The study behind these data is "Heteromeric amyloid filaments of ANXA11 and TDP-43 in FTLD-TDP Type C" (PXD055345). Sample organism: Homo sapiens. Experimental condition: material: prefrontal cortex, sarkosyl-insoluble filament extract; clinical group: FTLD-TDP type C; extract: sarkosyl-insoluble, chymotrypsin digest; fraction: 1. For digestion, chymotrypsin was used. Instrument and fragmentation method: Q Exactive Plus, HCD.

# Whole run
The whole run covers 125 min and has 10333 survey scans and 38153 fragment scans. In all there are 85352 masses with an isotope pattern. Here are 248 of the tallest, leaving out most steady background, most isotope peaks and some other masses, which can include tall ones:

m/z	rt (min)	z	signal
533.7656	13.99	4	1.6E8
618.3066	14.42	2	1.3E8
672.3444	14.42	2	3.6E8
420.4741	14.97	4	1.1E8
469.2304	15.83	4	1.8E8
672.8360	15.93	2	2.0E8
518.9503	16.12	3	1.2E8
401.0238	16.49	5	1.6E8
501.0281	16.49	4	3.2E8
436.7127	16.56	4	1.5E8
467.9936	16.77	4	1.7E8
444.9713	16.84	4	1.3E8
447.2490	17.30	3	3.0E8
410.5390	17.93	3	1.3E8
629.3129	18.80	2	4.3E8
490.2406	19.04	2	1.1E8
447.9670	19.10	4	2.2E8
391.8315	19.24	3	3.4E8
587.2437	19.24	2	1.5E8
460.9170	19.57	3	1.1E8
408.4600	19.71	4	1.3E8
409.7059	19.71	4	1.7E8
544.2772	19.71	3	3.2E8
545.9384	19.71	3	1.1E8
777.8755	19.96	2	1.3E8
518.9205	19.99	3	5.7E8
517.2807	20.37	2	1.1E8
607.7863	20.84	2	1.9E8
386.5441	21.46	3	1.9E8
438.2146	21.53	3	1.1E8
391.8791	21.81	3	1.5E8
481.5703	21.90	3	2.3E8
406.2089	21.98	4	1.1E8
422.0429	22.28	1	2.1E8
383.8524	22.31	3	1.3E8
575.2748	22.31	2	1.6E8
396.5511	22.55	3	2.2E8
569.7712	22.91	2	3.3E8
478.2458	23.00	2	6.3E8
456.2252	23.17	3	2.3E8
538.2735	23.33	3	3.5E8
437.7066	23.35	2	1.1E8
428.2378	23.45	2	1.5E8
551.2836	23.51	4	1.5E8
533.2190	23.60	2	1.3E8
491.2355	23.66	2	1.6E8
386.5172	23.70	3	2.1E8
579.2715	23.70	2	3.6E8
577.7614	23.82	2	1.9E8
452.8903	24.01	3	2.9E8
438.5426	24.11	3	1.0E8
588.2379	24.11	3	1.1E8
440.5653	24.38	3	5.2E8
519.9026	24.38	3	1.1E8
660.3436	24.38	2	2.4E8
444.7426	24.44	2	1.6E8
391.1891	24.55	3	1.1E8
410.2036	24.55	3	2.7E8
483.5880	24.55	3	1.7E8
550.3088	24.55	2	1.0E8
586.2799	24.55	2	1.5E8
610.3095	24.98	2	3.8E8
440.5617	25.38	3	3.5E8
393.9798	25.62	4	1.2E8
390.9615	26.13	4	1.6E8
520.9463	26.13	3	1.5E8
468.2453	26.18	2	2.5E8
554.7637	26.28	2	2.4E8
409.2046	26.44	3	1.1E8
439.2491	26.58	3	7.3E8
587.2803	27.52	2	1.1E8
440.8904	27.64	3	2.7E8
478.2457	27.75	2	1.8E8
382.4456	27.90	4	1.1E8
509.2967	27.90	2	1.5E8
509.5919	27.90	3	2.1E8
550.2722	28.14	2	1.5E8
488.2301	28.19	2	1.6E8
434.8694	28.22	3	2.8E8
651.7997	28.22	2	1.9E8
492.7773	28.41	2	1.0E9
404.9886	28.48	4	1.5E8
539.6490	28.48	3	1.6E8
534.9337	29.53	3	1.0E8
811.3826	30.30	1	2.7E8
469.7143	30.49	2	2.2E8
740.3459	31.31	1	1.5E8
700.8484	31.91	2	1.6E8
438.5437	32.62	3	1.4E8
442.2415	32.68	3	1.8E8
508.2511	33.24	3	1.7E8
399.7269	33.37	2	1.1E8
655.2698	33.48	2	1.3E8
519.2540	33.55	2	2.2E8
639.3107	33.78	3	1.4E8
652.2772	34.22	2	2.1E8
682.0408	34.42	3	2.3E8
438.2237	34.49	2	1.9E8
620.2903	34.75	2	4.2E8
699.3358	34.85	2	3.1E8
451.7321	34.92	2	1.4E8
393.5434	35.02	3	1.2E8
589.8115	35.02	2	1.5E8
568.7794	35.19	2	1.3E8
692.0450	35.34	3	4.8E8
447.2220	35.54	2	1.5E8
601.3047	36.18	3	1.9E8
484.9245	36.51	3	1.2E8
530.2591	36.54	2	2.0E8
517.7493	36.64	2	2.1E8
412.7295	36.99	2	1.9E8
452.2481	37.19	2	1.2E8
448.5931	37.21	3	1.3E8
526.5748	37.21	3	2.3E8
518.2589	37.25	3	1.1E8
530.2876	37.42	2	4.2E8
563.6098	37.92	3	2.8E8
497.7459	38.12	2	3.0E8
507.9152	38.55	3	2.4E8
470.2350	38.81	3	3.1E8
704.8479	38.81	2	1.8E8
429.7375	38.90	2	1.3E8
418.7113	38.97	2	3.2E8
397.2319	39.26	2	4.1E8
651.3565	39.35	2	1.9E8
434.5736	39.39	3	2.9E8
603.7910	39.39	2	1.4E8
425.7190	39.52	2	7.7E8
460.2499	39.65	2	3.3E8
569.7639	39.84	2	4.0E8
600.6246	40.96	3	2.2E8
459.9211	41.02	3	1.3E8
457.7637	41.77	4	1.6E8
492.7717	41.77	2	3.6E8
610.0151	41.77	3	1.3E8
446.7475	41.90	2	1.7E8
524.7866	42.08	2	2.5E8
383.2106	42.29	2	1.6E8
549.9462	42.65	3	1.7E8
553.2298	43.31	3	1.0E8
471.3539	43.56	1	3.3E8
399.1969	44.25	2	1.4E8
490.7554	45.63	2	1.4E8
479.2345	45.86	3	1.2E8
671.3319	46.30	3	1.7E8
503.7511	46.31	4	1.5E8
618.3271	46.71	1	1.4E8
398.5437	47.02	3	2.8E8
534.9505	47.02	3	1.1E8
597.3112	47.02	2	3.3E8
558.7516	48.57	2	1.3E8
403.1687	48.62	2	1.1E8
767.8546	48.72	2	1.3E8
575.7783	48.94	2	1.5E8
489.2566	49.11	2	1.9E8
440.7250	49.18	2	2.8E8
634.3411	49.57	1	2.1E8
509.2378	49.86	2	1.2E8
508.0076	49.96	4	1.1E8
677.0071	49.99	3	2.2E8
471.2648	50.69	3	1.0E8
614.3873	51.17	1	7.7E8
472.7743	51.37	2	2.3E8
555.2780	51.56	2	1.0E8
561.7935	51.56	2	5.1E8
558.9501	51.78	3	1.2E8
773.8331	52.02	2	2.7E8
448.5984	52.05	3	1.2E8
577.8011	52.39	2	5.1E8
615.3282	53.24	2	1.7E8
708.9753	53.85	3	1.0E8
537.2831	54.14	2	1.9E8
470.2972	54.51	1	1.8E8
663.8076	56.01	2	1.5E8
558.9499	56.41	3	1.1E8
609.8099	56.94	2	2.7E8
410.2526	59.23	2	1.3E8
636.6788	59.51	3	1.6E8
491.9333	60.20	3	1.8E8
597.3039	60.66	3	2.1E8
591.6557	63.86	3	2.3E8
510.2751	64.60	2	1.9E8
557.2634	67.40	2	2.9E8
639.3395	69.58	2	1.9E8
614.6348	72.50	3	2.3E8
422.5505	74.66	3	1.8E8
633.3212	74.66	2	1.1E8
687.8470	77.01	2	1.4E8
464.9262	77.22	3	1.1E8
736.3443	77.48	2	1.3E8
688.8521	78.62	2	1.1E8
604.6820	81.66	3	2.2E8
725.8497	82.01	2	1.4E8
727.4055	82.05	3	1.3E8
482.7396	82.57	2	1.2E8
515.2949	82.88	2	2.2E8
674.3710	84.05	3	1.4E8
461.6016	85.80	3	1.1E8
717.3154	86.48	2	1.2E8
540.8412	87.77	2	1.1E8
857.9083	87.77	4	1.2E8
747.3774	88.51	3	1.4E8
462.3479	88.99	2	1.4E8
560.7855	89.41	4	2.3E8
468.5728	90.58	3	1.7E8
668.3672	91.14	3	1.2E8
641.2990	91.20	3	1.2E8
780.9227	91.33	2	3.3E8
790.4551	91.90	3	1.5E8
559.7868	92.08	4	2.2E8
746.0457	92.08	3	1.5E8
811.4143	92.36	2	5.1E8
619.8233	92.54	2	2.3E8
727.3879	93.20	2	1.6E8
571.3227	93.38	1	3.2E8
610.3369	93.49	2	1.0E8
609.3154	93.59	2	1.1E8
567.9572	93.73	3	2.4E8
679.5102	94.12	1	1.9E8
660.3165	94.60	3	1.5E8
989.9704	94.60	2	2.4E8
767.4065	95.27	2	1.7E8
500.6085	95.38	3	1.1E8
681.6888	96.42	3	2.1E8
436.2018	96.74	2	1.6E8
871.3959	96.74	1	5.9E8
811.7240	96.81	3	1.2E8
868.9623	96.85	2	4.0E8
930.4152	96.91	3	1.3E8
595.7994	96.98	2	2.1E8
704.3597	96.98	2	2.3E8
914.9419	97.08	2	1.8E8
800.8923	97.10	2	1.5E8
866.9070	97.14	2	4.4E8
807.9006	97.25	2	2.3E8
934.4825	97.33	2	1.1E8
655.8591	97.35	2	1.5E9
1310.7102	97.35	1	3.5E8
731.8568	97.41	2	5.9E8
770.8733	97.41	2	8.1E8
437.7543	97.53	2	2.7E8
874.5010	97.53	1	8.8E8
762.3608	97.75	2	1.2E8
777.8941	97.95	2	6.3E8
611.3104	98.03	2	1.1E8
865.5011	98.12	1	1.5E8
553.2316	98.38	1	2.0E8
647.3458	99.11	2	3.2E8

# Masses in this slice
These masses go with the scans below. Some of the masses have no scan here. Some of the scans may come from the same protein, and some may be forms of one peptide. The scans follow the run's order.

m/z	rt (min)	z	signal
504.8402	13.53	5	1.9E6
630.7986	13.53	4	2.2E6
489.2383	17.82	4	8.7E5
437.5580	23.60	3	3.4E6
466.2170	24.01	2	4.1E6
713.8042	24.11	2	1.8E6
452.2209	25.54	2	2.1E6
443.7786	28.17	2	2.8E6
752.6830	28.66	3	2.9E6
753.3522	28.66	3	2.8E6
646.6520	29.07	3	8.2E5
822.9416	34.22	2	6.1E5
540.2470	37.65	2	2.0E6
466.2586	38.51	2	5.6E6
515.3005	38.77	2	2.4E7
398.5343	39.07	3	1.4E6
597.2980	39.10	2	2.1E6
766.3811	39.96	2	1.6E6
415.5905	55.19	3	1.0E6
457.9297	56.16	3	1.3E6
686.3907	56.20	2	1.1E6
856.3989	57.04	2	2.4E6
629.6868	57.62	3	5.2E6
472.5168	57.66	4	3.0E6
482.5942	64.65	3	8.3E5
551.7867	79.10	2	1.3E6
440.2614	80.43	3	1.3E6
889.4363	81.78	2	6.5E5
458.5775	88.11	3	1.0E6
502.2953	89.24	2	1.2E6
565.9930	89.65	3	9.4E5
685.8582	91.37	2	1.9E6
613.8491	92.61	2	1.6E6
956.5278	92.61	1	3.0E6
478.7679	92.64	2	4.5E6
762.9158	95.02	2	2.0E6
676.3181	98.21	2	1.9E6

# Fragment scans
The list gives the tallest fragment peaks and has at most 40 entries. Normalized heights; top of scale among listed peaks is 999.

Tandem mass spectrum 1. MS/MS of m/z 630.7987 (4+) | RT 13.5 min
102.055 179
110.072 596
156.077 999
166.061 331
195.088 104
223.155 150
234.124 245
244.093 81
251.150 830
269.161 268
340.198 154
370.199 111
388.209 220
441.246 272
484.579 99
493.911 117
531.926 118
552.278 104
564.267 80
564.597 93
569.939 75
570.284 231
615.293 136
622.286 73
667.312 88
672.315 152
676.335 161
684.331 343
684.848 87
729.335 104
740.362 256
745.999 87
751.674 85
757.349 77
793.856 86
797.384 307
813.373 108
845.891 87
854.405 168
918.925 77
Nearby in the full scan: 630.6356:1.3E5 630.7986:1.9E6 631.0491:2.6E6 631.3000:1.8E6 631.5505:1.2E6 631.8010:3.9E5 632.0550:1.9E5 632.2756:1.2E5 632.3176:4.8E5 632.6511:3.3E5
Interpreted peaks: 156.08 y1, 269.16 y2, 340.20 y3, 441.25 y4, 570.28 y5, 684.33 y6, 813.37 y7, 757.35 y20(3+), 251.15 b2, 388.21 b3, 370.20 b10(3+), 676.34 b12(2+), 740.36 b13(2+), 493.91 b13(3+), 797.38 b14(2+), 531.93 b14(3+), 854.41 b15(2+), 569.94 b15(3+), 918.93 b16(2+), 552.28 y5-18, 845.89 b15-17(2+), 223.16 a2, 195.09 HG internal, 244.09 NE internal, 102.06 immonium E, 110.07 immonium H
Suggested sequence: IHHGPSHSRVNEQNNENETALH
ID confidence: high

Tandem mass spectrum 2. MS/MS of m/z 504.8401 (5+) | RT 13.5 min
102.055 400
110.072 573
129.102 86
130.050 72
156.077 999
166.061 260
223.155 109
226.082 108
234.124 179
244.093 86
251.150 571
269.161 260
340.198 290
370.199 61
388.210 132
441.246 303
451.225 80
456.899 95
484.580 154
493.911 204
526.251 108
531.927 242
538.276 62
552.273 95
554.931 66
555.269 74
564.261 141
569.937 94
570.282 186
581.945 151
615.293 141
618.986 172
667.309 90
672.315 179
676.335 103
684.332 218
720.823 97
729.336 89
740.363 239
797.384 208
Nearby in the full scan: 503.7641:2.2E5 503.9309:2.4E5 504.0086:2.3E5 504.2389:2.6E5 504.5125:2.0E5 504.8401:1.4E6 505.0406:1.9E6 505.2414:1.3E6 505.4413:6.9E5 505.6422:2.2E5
Same neutral mass as scan 1, at another charge and at about the same time. The peaks in common include scan 1's b14(2+), b14(3+), b15(3+), y1, y2, y3, y4 and y6.
Interpreted peaks: 156.08 y1, 269.16 y2, 340.20 y3, 441.25 y4, 684.33 y6, 251.15 b2, 388.21 b3, 370.20 b10(3+), 676.34 b12(2+), 451.23 b12(3+), 740.36 b13(2+), 493.91 b13(3+), 797.38 b14(2+), 531.93 b14(3+), 569.94 b15(3+), 552.27 y5-18, 667.31 y6-17, 223.16 a2, 226.08 NE-18 internal, 244.09 NE internal, 102.06 immonium E, 110.07 immonium H
Suggested sequence: IHHGPSHSRVNEQNNENETALH
ID confidence: high

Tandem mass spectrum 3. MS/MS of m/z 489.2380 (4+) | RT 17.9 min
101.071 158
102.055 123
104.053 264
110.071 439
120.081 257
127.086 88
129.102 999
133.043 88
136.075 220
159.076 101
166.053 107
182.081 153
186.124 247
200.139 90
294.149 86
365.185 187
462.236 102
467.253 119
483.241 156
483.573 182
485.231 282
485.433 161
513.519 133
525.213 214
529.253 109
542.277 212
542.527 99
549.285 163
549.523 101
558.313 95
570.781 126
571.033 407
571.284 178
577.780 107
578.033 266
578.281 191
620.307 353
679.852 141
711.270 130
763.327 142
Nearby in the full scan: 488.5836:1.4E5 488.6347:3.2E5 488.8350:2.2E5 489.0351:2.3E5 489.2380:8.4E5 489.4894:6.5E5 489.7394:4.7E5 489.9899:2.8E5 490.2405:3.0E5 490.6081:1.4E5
Interpreted peaks: 166.05 y1, 294.15 y2, 365.19 y3, 525.21 y4, 711.27 y6, 558.31 b10(2+), 679.85 b12(2+), 101.07 immonium Q, 102.06 immonium E, 104.05 immonium M, 133.04 immonium C(cam)
Suggested sequence: IKELRGTESTQDAC[+57.0215]AKM[+15.9949]
ID confidence: fairly high

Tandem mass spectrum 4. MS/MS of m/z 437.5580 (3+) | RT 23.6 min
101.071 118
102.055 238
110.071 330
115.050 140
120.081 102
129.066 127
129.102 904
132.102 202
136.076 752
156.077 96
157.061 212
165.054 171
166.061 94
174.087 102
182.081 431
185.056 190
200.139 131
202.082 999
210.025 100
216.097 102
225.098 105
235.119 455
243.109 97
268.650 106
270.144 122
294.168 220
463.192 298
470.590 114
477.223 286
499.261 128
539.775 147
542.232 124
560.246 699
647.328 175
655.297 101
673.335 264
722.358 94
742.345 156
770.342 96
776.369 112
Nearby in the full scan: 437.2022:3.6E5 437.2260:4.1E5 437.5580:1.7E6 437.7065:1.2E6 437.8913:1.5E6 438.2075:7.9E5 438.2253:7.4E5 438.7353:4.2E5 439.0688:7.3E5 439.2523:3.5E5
Interpreted peaks: 182.08 y1, 655.30 y5, 216.10 b2, 539.78 y9-17(2+), 101.07 immonium Q, 102.06 immonium E, 136.08 immonium Y
Suggested sequence: TNQLAKETDKY
ID confidence: fairly high

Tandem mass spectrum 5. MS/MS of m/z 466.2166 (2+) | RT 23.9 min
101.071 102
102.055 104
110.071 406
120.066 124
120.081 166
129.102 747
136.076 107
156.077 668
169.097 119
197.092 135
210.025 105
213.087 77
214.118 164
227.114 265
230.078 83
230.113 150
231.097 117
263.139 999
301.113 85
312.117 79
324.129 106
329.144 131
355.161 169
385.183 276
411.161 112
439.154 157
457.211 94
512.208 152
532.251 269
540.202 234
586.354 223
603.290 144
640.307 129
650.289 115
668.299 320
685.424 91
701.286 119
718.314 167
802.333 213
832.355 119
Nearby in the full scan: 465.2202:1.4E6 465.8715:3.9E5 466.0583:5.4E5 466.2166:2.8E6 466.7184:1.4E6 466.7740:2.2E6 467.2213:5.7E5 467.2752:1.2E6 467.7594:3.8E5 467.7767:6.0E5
Interpreted peaks: 156.08 y1, 227.11 y2, 385.18 y4, 532.25 y5, 603.29 y6, 718.31 y7, 832.36 y8, 214.12 b2, 329.14 b3, 197.09 b2-17, 312.12 b3-17, 457.21 parent-18(2+), 230.11 GTA internal, 301.11 NDA internal, 110.07 immonium H, 120.08 immonium F
Suggested sequence: VNDAFGTAH
ID confidence: high

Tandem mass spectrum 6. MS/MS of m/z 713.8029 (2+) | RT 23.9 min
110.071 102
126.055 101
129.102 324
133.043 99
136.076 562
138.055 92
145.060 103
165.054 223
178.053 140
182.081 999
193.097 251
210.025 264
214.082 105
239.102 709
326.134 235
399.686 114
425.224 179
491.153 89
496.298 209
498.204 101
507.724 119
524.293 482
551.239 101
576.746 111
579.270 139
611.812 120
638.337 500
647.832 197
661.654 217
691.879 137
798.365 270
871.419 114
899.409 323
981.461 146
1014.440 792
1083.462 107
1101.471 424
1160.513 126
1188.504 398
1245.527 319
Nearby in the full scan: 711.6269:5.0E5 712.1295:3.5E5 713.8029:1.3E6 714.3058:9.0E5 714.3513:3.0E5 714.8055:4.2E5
Interpreted peaks: 182.08 y1, 239.10 y2, 326.13 y3, 425.22 b4, 524.29 b5, 638.34 b6, 798.37 b7, 399.69 b7(2+), 899.41 b8, 1014.44 b9, 507.72 b9(2+), 1101.47 b10, 551.24 b10(2+), 1188.50 b11, 1245.53 b12, 1083.46 b10-18, 496.30 a5, 871.42 a8, 1160.51 a11, 145.06 SG internal, 491.15 NC[+57.0215]TD internal, 133.04 immonium C(cam), 136.08 immonium Y
Suggested sequence: RGPNVNC[+57.0215]TDSSGY
ID confidence: high

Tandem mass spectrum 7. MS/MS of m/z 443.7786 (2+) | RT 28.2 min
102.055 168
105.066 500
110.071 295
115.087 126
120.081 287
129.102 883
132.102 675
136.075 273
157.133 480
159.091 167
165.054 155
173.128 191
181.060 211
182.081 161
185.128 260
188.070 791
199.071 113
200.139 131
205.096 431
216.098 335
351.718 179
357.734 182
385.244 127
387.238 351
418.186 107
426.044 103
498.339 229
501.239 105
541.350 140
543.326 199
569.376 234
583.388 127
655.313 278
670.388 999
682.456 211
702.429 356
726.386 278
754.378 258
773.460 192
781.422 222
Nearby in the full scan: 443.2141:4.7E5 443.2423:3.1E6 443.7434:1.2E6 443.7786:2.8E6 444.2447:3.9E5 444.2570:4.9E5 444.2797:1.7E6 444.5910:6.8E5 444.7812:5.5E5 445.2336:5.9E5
Interpreted peaks: 205.10 y1, 702.43 y6, 351.72 y6(2+), 773.46 y7, 387.24 y7(2+), 185.13 b2, 583.39 b6, 682.46 b7, 157.13 a2, 159.09 immonium W
Suggested sequence: LAAKKAVW
ID confidence: high
Apparently also in the isolation window: SQERPGVL, 2+, precursor 443.24. Ions: 132.10 y1, 216.10 b2, 385.24 y4, 501.24 b4, 655.31 b6, 670.39 y6, 754.38 b7

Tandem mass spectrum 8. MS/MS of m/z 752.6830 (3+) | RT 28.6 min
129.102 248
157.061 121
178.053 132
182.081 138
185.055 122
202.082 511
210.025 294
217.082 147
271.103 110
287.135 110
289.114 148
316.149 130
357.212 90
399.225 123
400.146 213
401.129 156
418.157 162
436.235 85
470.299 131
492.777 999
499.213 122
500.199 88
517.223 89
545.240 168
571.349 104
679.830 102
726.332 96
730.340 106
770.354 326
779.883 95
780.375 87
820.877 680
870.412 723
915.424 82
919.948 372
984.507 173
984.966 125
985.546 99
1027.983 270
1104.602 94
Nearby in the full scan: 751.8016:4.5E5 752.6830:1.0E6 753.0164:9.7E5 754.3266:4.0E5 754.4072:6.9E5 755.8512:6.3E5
Interpreted peaks: 182.08 y1, 726.33 y6, 770.35 y14(2+), 820.88 y15(2+), 870.41 y16(2+), 919.95 y17(2+), 1027.98 y19(2+), 202.08 b2, 289.11 b3, 418.16 b4, 517.22 b5, 185.06 b2-17, 271.10 b3-18, 400.15 b4-18, 401.13 b4-17, 499.21 b5-18, 500.20 b5-17, 217.08 SE internal, 316.15 SEV internal, 357.21 VVTG internal
Suggested sequence: SNSEVVTGSGRQEAQKTDAEY
ID confidence: fairly high

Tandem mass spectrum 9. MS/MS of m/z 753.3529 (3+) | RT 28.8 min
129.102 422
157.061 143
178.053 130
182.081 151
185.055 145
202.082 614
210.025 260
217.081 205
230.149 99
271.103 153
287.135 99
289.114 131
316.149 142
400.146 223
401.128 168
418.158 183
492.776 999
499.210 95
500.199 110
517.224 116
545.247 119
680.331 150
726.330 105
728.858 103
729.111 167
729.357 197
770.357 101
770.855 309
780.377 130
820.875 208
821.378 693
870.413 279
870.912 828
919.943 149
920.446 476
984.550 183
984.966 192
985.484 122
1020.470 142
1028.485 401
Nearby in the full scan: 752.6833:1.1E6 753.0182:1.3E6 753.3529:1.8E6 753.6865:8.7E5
Interpreted peaks: 182.08 y1, 726.33 y6, 770.36 y14(2+), 820.88 y15(2+), 870.41 y16(2+), 919.94 y17(2+), 202.08 b2, 289.11 b3, 418.16 b4, 517.22 b5, 185.06 b2-17, 271.10 b3-18, 400.15 b4-18, 401.13 b4-17, 499.21 b5-18, 500.20 b5-17, 316.15 SEV internal, 770.86 y14(2+) isotope, 821.38 y15(2+) isotope, 870.91 y16(2+) isotope, 920.45 y17(2+) isotope
Suggested sequence: SNSEVVTGSGRQEAQKTDAEY selected as M+2
ID confidence: fairly high

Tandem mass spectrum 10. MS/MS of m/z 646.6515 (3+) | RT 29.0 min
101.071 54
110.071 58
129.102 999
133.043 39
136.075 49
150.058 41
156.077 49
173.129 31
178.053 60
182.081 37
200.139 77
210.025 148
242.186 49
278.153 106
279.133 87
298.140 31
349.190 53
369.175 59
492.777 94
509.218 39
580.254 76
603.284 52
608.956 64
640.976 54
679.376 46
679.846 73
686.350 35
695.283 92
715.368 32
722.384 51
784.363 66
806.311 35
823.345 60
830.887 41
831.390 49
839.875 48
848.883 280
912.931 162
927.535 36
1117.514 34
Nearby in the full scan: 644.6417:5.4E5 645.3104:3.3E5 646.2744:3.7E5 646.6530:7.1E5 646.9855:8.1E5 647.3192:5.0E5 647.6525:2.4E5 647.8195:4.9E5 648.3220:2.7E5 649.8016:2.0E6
Compared with scan 3, the neutral mass is about 15.99 Da lighter. The peaks in common include scan 3's b12(2+). Shifted by that mass: that scan's y1 to 150.06, y2 to 278.15, y3 to 349.19, y4 to 509.22, y6 to 695.28.
Interpreted peaks: 150.06 y1, 278.15 y2, 349.19 y3, 509.22 y4, 580.25 y5, 695.28 y6, 823.35 y7, 784.36 y14(2+), 848.88 y15(2+), 912.93 y16(2+), 608.96 y16(3+), 242.19 b2, 679.85 b12(2+), 715.37 b13(2+), 806.31 y7-17, 839.88 y15-18(2+), 640.98 parent-17(3+), 101.07 immonium Q, 133.04 immonium C(cam)
Suggested sequence: IKELRGTESTQDAC[+57.0215]AKM
ID confidence: high

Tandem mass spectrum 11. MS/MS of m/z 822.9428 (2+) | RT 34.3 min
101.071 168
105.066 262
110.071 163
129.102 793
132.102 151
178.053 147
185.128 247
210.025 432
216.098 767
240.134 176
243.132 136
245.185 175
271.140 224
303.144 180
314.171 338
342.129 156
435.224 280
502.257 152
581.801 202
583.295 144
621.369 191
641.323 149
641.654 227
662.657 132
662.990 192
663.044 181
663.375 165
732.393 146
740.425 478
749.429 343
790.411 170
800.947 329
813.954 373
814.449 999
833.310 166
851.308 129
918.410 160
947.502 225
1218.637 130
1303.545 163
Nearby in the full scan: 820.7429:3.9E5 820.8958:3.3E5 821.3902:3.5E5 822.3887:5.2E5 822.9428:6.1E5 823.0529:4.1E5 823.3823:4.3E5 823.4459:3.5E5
Interpreted peaks: 132.10 y1, 732.39 y6, 1218.64 y10, 185.13 b2, 314.17 b3, 243.13 y2-17, 101.07 immonium Q
Suggested sequence: IAEIEKQTKEQSQL
ID confidence: medium

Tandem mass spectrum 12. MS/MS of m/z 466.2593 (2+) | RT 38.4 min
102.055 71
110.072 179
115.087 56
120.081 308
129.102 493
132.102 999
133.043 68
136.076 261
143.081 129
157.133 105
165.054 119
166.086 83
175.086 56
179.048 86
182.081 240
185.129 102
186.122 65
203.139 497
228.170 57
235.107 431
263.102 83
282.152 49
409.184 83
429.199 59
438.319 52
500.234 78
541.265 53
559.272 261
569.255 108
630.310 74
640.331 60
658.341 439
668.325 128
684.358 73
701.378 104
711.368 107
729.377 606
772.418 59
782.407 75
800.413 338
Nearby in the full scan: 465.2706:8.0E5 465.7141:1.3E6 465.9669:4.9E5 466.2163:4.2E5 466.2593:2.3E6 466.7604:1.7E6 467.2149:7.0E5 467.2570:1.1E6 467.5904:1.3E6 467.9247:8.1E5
Interpreted peaks: 132.10 y1, 203.14 y2, 559.27 b5, 658.34 b6, 729.38 b7, 800.41 b8, 185.13 y2-18, 684.36 y7-18, 541.27 b5-18, 640.33 b6-18, 711.37 b7-18, 782.41 b8-18, 701.38 a7, 772.42 a8, 115.09 AA-28 internal, 143.08 AA internal, 429.20 AEEV internal, 102.06 immonium E
Suggested sequence: KTAEEVAAL
ID confidence: high

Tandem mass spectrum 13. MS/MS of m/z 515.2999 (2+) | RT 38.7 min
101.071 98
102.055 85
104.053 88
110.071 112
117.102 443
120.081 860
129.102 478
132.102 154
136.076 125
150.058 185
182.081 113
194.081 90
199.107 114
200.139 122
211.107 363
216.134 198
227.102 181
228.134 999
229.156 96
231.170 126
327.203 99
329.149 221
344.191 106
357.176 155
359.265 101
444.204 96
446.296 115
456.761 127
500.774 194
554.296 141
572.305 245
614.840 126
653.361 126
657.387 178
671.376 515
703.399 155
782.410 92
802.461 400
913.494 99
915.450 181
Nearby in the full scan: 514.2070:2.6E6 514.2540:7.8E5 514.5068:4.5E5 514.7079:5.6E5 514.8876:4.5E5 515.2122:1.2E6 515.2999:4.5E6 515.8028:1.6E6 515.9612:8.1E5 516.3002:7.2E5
Interpreted peaks: 132.10 y1, 231.17 y2, 359.27 y3, 446.30 y4, 703.40 y6, 802.46 y7, 228.13 b2, 327.20 b3, 913.49 y8-17, 456.76 y8-18(2+), 211.11 b2-17, 782.41 b7-17, 200.14 a2, 344.19 QSK internal, 357.18 QVE internal, 101.07 immonium Q, 102.06 immonium E
Suggested sequence: VQVEQSKVL
ID confidence: fairly high

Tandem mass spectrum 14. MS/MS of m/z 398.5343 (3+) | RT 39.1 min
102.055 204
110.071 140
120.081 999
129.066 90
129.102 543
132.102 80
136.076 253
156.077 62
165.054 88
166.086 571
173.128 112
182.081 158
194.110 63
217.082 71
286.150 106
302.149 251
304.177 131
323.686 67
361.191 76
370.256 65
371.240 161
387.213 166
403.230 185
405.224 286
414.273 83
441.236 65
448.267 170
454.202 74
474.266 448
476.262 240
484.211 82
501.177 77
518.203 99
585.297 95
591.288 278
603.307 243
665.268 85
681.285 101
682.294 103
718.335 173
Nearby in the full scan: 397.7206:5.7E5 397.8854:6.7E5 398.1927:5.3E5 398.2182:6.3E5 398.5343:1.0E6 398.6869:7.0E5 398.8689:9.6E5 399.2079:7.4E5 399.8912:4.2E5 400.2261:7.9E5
Interpreted peaks: 132.10 y1, 403.23 y3, 474.27 y4, 603.31 y5, 718.34 y6, 304.18 b2, 405.22 b3, 476.26 b4, 591.29 b5, 585.30 y5-18, 387.21 b3-18, 194.11 b3-18(2+), 448.27 a4, 102.06 immonium E, 120.08 immonium F
Suggested sequence: RFTADEARDL
ID confidence: high

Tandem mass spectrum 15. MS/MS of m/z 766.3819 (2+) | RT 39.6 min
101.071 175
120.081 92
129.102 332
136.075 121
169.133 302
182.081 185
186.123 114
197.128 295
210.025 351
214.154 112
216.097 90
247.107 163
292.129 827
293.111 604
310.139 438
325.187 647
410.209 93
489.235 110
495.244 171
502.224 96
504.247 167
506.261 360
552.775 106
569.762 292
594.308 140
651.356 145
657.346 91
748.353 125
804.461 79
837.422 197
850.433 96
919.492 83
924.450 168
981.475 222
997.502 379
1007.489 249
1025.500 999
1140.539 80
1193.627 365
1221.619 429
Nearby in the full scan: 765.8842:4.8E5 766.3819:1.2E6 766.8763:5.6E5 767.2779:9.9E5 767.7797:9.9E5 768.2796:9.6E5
Interpreted peaks: 182.08 y1, 310.14 y2, 506.26 y4, 837.42 b8, 924.45 b9, 1025.50 b10, 1221.62 b12, 292.13 y2-18, 293.11 y2-17, 489.24 y4-17, 748.35 y7-17, 410.21 b8-18(2+), 1007.49 b10-18, 504.25 b10-18(2+), 552.78 b11-18(2+), 997.50 a10, 1193.63 a12, 169.13 PV-28 internal, 197.13 PV internal, 325.19 PVQ internal, 101.07 immonium Q, 136.08 immonium Y
Suggested sequence: RPPNEATASTPVQY selected as M+1
ID confidence: fairly high

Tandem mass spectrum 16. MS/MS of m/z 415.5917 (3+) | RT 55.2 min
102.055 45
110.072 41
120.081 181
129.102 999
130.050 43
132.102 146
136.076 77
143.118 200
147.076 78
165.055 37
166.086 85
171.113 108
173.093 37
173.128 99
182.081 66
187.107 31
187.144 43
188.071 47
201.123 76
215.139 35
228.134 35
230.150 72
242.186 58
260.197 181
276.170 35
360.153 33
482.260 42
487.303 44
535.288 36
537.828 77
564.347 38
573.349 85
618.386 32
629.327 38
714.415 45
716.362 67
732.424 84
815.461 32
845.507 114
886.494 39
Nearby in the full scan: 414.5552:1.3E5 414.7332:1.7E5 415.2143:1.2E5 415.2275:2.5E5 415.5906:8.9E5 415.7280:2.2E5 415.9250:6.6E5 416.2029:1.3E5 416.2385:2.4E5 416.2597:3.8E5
Interpreted peaks: 132.10 y1, 260.20 y2, 187.14 y3(2+), 618.39 y6, 732.42 y7, 845.51 y8, 487.30 y9(2+), 537.83 y10(2+), 573.35 y11(2+), 171.11 b2, 714.42 b7, 242.19 y2-18, 564.35 y11-18(2+), 143.12 a2, 360.15 NSSA internal
Suggested sequence: VATKINSSAIKL
ID confidence: high

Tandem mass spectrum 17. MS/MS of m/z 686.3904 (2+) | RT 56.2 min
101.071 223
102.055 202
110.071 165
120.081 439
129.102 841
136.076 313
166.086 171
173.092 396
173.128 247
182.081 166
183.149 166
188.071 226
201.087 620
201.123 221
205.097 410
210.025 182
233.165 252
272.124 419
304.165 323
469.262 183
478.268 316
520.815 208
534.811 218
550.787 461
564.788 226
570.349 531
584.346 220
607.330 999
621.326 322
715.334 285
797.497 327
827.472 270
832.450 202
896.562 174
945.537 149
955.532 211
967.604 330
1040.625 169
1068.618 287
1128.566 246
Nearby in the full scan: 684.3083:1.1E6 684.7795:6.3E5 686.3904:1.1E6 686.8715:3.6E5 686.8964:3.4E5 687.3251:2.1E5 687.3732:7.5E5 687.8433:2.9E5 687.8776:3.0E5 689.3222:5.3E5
Interpreted peaks: 205.10 y1, 304.17 y2, 201.09 b2, 272.12 b3, 827.47 b8, 955.53 b9, 478.27 b9(2+), 1068.62 b10, 534.81 b10(2+), 584.35 b11(2+), 469.26 b9-18(2+), 173.09 a2, 1040.63 a10, 101.07 immonium Q, 102.06 immonium E
Suggested sequence: AEAVTRAKQIVW
ID confidence: high

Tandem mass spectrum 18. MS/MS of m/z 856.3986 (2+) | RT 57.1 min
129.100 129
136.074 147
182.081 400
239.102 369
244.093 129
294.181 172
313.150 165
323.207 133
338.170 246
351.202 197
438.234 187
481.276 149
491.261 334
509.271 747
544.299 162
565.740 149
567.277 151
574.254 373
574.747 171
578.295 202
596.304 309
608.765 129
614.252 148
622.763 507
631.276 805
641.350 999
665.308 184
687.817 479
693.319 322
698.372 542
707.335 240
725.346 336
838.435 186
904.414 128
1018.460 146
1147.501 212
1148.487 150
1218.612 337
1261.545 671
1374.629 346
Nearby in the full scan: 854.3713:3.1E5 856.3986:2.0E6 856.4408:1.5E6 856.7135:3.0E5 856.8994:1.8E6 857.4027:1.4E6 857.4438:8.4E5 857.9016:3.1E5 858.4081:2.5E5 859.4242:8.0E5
Interpreted peaks: 182.08 y1, 239.10 y2, 338.17 y3, 578.30 b5, 693.32 b6, 904.41 b8, 1018.46 b9, 1147.50 b10, 574.25 b10(2+), 1261.55 b11, 631.28 b11(2+), 1374.63 b12, 687.82 b12(2+), 565.74 b10-17(2+), 622.76 b11-17(2+), 244.09 NE internal, 136.07 immonium Y
Suggested sequence: LTEHPDPNNENIVGY
ID confidence: high

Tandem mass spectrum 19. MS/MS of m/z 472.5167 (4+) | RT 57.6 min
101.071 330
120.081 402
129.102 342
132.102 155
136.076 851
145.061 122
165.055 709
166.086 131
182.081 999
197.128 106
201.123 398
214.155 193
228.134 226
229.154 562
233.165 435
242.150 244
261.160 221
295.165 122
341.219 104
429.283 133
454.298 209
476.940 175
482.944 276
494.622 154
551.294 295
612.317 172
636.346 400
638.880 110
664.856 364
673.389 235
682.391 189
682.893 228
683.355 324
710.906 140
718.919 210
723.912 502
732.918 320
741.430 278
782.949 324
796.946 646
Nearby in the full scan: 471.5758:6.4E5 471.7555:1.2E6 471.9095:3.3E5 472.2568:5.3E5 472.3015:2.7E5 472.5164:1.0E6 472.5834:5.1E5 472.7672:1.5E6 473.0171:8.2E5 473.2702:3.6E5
Interpreted peaks: 182.08 y1, 295.17 y2, 638.88 b12(2+), 682.39 b13(2+), 732.92 b14(2+), 796.95 b15(2+), 673.39 b13-18(2+), 723.91 b14-18(2+), 201.12 a2, 228.13 AVG internal, 101.07 immonium Q, 136.08 immonium Y, 682.89 b13(2+) isotope
Suggested sequence: DIKVPRRAVGPSSTQLY
ID confidence: fairly high

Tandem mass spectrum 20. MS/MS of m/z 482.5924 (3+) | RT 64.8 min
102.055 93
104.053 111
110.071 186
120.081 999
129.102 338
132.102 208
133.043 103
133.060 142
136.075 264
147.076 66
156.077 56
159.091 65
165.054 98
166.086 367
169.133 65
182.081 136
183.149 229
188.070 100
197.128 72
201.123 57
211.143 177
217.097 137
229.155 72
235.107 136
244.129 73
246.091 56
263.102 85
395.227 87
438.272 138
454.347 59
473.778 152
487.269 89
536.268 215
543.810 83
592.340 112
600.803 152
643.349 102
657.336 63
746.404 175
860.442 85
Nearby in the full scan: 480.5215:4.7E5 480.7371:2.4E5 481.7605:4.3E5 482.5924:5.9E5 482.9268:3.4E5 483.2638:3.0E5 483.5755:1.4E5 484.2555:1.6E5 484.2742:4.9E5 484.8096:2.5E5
Interpreted peaks: 156.08 y1, 536.27 y4, 746.40 y6, 860.44 y7, 487.27 y8(2+), 543.81 y9(2+), 592.34 y10(2+), 395.23 y10(3+), 263.10 b2, 235.11 a2, 438.27 PLIN internal, 110.07 immonium H, 120.08 immonium F
Suggested sequence: FDPLINPISHRH
ID confidence: high

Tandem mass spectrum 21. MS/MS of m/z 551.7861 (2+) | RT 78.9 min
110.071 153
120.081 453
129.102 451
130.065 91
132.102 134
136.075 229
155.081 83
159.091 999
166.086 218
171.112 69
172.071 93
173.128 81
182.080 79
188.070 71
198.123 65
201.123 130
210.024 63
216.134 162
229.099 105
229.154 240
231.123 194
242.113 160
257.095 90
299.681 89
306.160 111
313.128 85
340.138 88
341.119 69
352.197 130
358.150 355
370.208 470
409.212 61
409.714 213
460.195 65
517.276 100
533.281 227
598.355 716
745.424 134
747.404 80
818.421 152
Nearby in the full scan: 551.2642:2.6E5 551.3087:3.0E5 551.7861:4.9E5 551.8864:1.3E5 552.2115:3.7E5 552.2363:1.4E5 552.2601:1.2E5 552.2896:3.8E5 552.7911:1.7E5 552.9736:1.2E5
Interpreted peaks: 132.10 y1, 229.15 y2, 598.36 y6, 299.68 y6(2+), 745.42 y7, 172.07 b2, 358.15 b3, 340.14 b3-18, 155.08 PG internal, 198.12 SK-18 internal, 216.13 SK internal, 242.11 PGS internal, 370.21 PGSK internal, 120.08 immonium F, 159.09 immonium W
Suggested sequence: GNWFPGSKPL
ID confidence: high

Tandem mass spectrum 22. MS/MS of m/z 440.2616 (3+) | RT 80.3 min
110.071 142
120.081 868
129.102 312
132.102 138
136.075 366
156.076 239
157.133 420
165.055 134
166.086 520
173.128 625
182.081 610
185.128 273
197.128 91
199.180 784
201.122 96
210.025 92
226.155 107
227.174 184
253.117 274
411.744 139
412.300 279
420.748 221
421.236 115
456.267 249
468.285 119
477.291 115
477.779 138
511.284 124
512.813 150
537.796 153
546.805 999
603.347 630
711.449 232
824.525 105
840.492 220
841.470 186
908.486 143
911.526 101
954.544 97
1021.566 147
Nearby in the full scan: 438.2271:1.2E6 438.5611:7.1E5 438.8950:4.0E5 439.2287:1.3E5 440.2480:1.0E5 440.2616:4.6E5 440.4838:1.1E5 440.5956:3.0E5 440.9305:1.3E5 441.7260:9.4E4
Interpreted peaks: 182.08 y1, 253.12 y2, 908.49 y7, 1021.57 y8, 511.28 y8(2+), 546.81 y9(2+), 603.35 y10(2+), 227.17 b2, 537.80 y9-18(2+), 199.18 a2, 157.13 LA-28 internal, 185.13 LA internal, 136.08 immonium Y
Suggested sequence: ILALERLKEAY
ID confidence: high

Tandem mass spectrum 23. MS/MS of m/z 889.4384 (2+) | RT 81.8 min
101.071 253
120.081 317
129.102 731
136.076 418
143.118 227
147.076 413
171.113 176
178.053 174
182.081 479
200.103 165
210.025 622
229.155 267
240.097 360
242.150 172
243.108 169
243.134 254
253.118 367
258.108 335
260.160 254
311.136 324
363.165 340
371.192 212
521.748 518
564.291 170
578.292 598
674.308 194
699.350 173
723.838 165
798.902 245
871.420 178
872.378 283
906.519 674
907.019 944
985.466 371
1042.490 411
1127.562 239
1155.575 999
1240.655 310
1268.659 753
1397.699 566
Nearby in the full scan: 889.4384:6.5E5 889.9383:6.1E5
Interpreted peaks: 182.08 y1, 253.12 y2, 243.11 b2, 872.38 b7, 985.47 b8, 1042.49 b9, 521.75 b9(2+), 1155.58 b10, 578.29 b10(2+), 1268.66 b11, 1397.70 b12, 699.35 b12(2+), 798.90 b14(2+), 363.17 y3-18, 1240.66 a11, 143.12 LG-28 internal, 171.11 LG internal, 200.10 QA internal, 240.10 EQ-18 internal, 243.13 EL internal, 258.11 EQ internal, 371.19 IEQ internal, 101.07 immonium Q, 136.08 immonium Y
Suggested sequence: NQSQREELGLIEQAY
ID confidence: high

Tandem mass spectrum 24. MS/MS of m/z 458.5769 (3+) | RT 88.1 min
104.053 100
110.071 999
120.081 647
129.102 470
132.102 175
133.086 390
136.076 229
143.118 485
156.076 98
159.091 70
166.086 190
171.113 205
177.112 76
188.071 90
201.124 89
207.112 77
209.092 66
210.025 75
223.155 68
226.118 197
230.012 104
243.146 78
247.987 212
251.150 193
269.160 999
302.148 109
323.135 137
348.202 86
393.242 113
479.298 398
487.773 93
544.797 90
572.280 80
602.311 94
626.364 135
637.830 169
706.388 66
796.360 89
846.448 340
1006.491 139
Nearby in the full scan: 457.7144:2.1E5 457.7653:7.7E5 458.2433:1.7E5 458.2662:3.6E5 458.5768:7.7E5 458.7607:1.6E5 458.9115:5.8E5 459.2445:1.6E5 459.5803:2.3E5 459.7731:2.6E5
Interpreted peaks: 132.10 y1, 269.16 y2, 479.30 y4, 626.36 y5, 846.45 y7, 487.77 y8(2+), 544.80 y9(2+), 602.31 y10(2+), 637.83 y11(2+), 171.11 b2, 251.15 y2-18, 143.12 a2, 243.15 NK internal, 348.20 PIH internal, 110.07 immonium H, 120.08 immonium F, 136.08 immonium Y
Suggested sequence: VADNKGYFPIHL
ID confidence: high

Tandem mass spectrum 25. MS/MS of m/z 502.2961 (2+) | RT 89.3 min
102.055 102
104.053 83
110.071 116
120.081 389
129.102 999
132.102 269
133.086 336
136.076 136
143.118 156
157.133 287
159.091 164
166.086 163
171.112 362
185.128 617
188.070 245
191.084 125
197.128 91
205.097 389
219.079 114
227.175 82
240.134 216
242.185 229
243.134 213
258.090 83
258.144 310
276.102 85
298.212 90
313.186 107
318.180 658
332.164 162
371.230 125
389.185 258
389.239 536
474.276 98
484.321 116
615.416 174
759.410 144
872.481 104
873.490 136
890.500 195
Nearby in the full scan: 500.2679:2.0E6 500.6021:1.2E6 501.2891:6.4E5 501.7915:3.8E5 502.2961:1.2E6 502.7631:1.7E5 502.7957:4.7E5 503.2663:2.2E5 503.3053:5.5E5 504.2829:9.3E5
Interpreted peaks: 132.10 y1, 389.24 y3, 890.50 y8, 171.11 b2, 258.14 b3, 389.19 b4, 243.13 y2-18, 371.23 y3-18, 240.13 b3-18, 143.12 a2, 258.09 GSM-18 internal, 276.10 GSM internal, 332.16 SML internal, 102.06 immonium E, 104.05 immonium M
Suggested sequence: LGSMLIKEL
ID confidence: high

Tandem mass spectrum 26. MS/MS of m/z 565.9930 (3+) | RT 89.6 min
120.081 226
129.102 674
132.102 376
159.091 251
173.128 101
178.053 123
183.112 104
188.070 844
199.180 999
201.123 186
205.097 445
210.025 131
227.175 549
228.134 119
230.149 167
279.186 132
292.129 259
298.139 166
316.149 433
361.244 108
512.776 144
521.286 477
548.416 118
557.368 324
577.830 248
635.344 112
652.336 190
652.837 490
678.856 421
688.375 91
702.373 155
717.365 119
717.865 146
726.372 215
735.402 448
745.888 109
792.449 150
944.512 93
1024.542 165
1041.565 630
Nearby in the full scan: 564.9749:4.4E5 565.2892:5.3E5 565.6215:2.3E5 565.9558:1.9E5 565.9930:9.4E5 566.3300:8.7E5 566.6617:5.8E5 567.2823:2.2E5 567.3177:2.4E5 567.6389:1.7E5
Interpreted peaks: 132.10 y1, 944.51 y8, 1041.57 y9, 521.29 y9(2+), 577.83 y10(2+), 635.34 y11(2+), 678.86 y12(2+), 735.40 y13(2+), 227.18 b2, 228.13 y2-18, 1024.54 y9-17, 512.78 y9-17(2+), 199.18 a2, 173.13 LS-28 internal, 183.11 LS-18 internal, 201.12 LS internal, 298.14 LSD-18 internal, 316.15 LSD internal
Suggested sequence: LLLSDLPGVREKENL
ID confidence: high

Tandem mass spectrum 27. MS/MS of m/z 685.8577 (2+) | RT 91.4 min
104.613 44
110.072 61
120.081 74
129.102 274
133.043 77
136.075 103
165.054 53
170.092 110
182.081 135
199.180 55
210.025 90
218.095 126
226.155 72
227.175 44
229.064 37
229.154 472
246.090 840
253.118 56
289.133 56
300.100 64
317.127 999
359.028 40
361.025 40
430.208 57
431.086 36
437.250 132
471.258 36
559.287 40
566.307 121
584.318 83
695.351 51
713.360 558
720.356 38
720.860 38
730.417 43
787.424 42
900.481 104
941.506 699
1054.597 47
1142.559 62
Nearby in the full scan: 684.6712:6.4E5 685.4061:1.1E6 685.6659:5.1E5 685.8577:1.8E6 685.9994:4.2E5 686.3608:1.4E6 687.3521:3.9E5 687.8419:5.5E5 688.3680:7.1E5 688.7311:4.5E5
Interpreted peaks: 229.15 y2, 730.42 y6, 787.42 y7, 941.51 y9, 471.26 y9(2+), 1054.60 y10, 246.09 b2, 317.13 b3, 430.21 b4, 1142.56 b11, 229.06 b2-17, 300.10 b3-17, 720.36 b8-18, 218.10 a2, 289.13 a3, 226.16 PK internal, 437.25 PGGPK internal, 584.32 PGGPKF internal, 120.08 immonium F
Suggested sequence: NMAIPGGPKFEPL
ID confidence: high

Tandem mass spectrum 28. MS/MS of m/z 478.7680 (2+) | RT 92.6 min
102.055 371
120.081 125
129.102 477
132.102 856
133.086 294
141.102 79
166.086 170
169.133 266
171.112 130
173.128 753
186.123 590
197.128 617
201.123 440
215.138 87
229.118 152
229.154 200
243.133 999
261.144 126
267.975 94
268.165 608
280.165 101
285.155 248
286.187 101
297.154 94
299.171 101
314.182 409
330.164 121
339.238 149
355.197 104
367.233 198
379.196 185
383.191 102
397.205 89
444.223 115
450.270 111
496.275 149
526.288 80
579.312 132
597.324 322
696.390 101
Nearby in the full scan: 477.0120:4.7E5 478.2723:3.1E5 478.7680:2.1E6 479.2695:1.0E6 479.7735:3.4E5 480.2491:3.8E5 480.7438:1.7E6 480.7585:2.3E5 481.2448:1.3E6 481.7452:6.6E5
Interpreted peaks: 132.10 y1, 261.14 y2, 201.12 b2, 330.16 b3, 526.29 b5, 597.32 b6, 696.39 b7, 243.13 y2-18, 579.31 b6-18, 173.13 a2, 268.17 PVA internal, 367.23 PVAV internal, 397.21 EPVA internal, 496.28 PVAVE internal, 102.06 immonium E
Suggested sequence: SLEPVAVEL
ID confidence: fairly high

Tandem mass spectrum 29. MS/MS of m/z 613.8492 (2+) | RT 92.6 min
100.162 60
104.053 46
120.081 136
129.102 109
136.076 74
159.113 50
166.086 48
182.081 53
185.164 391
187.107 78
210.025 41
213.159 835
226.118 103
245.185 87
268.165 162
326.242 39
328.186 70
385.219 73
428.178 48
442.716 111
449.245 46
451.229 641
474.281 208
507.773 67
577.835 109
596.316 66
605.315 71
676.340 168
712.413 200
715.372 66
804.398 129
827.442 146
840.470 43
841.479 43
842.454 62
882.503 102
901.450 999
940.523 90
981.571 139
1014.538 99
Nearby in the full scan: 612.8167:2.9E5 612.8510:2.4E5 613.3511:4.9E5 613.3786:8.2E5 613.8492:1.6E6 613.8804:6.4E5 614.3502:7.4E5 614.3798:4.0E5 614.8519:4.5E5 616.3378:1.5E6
Interpreted peaks: 474.28 y3, 676.34 y5, 804.40 y6, 901.45 y7, 451.23 y7(2+), 1014.54 y8, 507.77 y8(2+), 213.16 b2, 326.24 b3, 442.72 y7-17(2+), 185.16 a2, 226.12 PQ internal, 385.22 DLR internal, 428.18 PQSD internal
Suggested sequence: VLIPQSDLRW
ID confidence: high

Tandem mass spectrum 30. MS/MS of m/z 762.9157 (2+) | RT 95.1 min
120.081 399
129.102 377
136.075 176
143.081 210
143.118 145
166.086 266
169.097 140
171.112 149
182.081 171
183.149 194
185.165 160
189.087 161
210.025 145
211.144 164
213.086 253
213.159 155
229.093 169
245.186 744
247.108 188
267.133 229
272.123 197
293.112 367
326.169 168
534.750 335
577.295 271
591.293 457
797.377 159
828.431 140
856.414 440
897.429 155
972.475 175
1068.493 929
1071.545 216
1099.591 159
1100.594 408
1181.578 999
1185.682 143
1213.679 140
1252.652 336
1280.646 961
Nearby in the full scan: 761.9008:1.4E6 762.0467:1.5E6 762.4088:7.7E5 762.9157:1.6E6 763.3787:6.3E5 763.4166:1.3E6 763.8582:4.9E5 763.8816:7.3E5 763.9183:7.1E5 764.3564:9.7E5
Interpreted peaks: 245.19 y2, 143.08 b2, 272.12 b3, 856.41 b8, 1068.49 b10, 534.75 b10(2+), 1181.58 b11, 591.29 b11(2+), 1280.65 b12, 1252.65 a12, 143.12 LG-28 internal, 171.11 LG internal, 185.17 LV-28 internal, 213.09 PD internal, 213.16 LV internal, 326.17 PDL internal
Suggested sequence: AAELGREEPDLVLL
ID confidence: fairly high

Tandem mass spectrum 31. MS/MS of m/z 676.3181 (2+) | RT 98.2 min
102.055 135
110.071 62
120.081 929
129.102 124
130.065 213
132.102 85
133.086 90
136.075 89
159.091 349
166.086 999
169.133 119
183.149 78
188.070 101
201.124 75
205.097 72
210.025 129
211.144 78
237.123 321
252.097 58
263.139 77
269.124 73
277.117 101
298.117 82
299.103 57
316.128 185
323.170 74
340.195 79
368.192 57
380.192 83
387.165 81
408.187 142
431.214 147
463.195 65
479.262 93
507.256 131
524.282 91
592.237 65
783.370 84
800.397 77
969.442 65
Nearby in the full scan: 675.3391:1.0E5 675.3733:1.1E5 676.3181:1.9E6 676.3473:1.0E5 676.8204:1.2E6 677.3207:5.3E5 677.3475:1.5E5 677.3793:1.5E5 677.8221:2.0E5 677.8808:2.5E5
Interpreted peaks: 166.09 y1, 237.12 y2, 269.12 b3, 368.19 b4, 524.28 b6, 800.40 b8, 252.10 b3-17, 408.19 b5-17, 507.26 b6-17, 783.37 b8-17, 969.44 b9-17, 340.20 a4, 277.12 FE internal, 298.12 EW-18 internal, 316.13 EW internal, 387.17 WEA internal, 463.20 FEW internal, 592.24 FEWE internal, 102.06 immonium E, 120.08 immonium F, 159.09 immonium W
Suggested sequence: NGPVGVFEWEAF
ID confidence: high

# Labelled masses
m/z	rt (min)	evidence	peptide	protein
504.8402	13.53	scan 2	IHHGPSHSRVNEQNNENETALH	ANKS1B
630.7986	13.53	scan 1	IHHGPSHSRVNEQNNENETALH	ANKS1B
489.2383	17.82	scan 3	IKELRGTESTQDAC[+57.0215]AKM[+15.9949]	ANKS1B
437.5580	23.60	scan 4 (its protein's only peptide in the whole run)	TNQLAKETDKY	STX7 (rests on one peptide)
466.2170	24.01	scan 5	VNDAFGTAH	PGK1 (or a close relative)
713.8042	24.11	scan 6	RGPNVNC[+57.0215]TDSSGY	ANKS1B
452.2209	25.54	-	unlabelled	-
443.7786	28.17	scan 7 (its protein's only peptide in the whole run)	LAAKKAVW	MAP7D1 (rests on one peptide)
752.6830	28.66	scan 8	SNSEVVTGSGRQEAQKTDAEY	CYFIP1
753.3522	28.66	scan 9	SNSEVVTGSGRQEAQKTDAEY selected as M+2	CYFIP1
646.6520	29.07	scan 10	IKELRGTESTQDAC[+57.0215]AKM	ANKS1B
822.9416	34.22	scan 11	IAEIEKQTKEQSQL (uncertain)	PRPF8, if the peptide is right
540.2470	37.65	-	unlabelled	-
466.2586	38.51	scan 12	KTAEEVAAL	PRPF8
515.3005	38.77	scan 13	VQVEQSKVL	-
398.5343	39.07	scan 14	RFTADEARDL	PRPF8
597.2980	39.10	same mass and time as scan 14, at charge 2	RFTADEARDL	PRPF8
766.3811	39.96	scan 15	RPPNEATASTPVQY selected as M+1	ANKS1B
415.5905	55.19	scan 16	VATKINSSAIKL	MEN1
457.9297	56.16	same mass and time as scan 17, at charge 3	AEAVTRAKQIVW	PGK1
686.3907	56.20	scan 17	AEAVTRAKQIVW	PGK1
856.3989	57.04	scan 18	LTEHPDPNNENIVGY	PRPF8
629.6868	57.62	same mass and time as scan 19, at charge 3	DIKVPRRAVGPSSTQLY	CYFIP1
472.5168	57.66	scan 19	DIKVPRRAVGPSSTQLY	CYFIP1
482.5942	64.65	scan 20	FDPLINPISHRH	PRPF8
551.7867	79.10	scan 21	GNWFPGSKPL	PRPF8
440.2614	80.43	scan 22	ILALERLKEAY	PRPF8
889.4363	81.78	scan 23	NQSQREELGLIEQAY	PRPF8
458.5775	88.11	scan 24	VADNKGYFPIHL	ANKS1B
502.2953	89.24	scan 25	LGSMLIKEL	ANKS1B
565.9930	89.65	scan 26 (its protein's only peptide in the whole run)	LLLSDLPGVREKENL	DMAC2L (rests on one peptide)
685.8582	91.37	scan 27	NMAIPGGPKFEPL	PRPF8
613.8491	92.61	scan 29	VLIPQSDLRW	PRPF8
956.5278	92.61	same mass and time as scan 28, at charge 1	SLEPVAVEL	PGK1
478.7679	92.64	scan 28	SLEPVAVEL	PGK1
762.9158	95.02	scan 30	AAELGREEPDLVLL	MEN1
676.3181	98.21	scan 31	NGPVGVFEWEAF	PGK1

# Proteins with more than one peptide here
- Scans 1, 2, 3, 6, 10, 15, 24 and 25: 6 peptides of Ankyrin repeat and sterile alpha motif domain-containing protein 1B (ANKS1B, Q7Z6G8). These scans cover residues 48-60, 87-98, 112-133, 1034-1047 and 1067-1088 of its 1248 residues.
- Scans 5, 17, 28 and 31: 4 peptides of Phosphoglycerate kinase 1 (PGK1, P00558). These scans cover residues 77-85, 162-170 and 325-348 of its 417 residues. 1 of the peptides could also come from a close relative.
- Scans 8, 9 and 19: 2 peptides of Cytoplasmic FMR1-interacting protein 1 (CYFIP1, Q7L576). These scans cover residues 367-387 and 544-560 of its 1253 residues.
- Scans 12, 14, 18, 20, 21, 22, 23, 27 and 29: 9 peptides of Pre-mRNA-processing-splicing factor 8 (PRPF8, Q6P2Q9). These scans cover residues 270-282, 352-363, 840-850, 857-871, 1100-1109, 1114-1128, 1333-1342, 1716-1725 and 1840-1848 of its 2335 residues. Scan 11 may belong here too.
- Scans 16 and 30: 2 peptides of Menin (MEN1, O00255). These scans cover residues 24-37 and 566-577 of its 610 residues.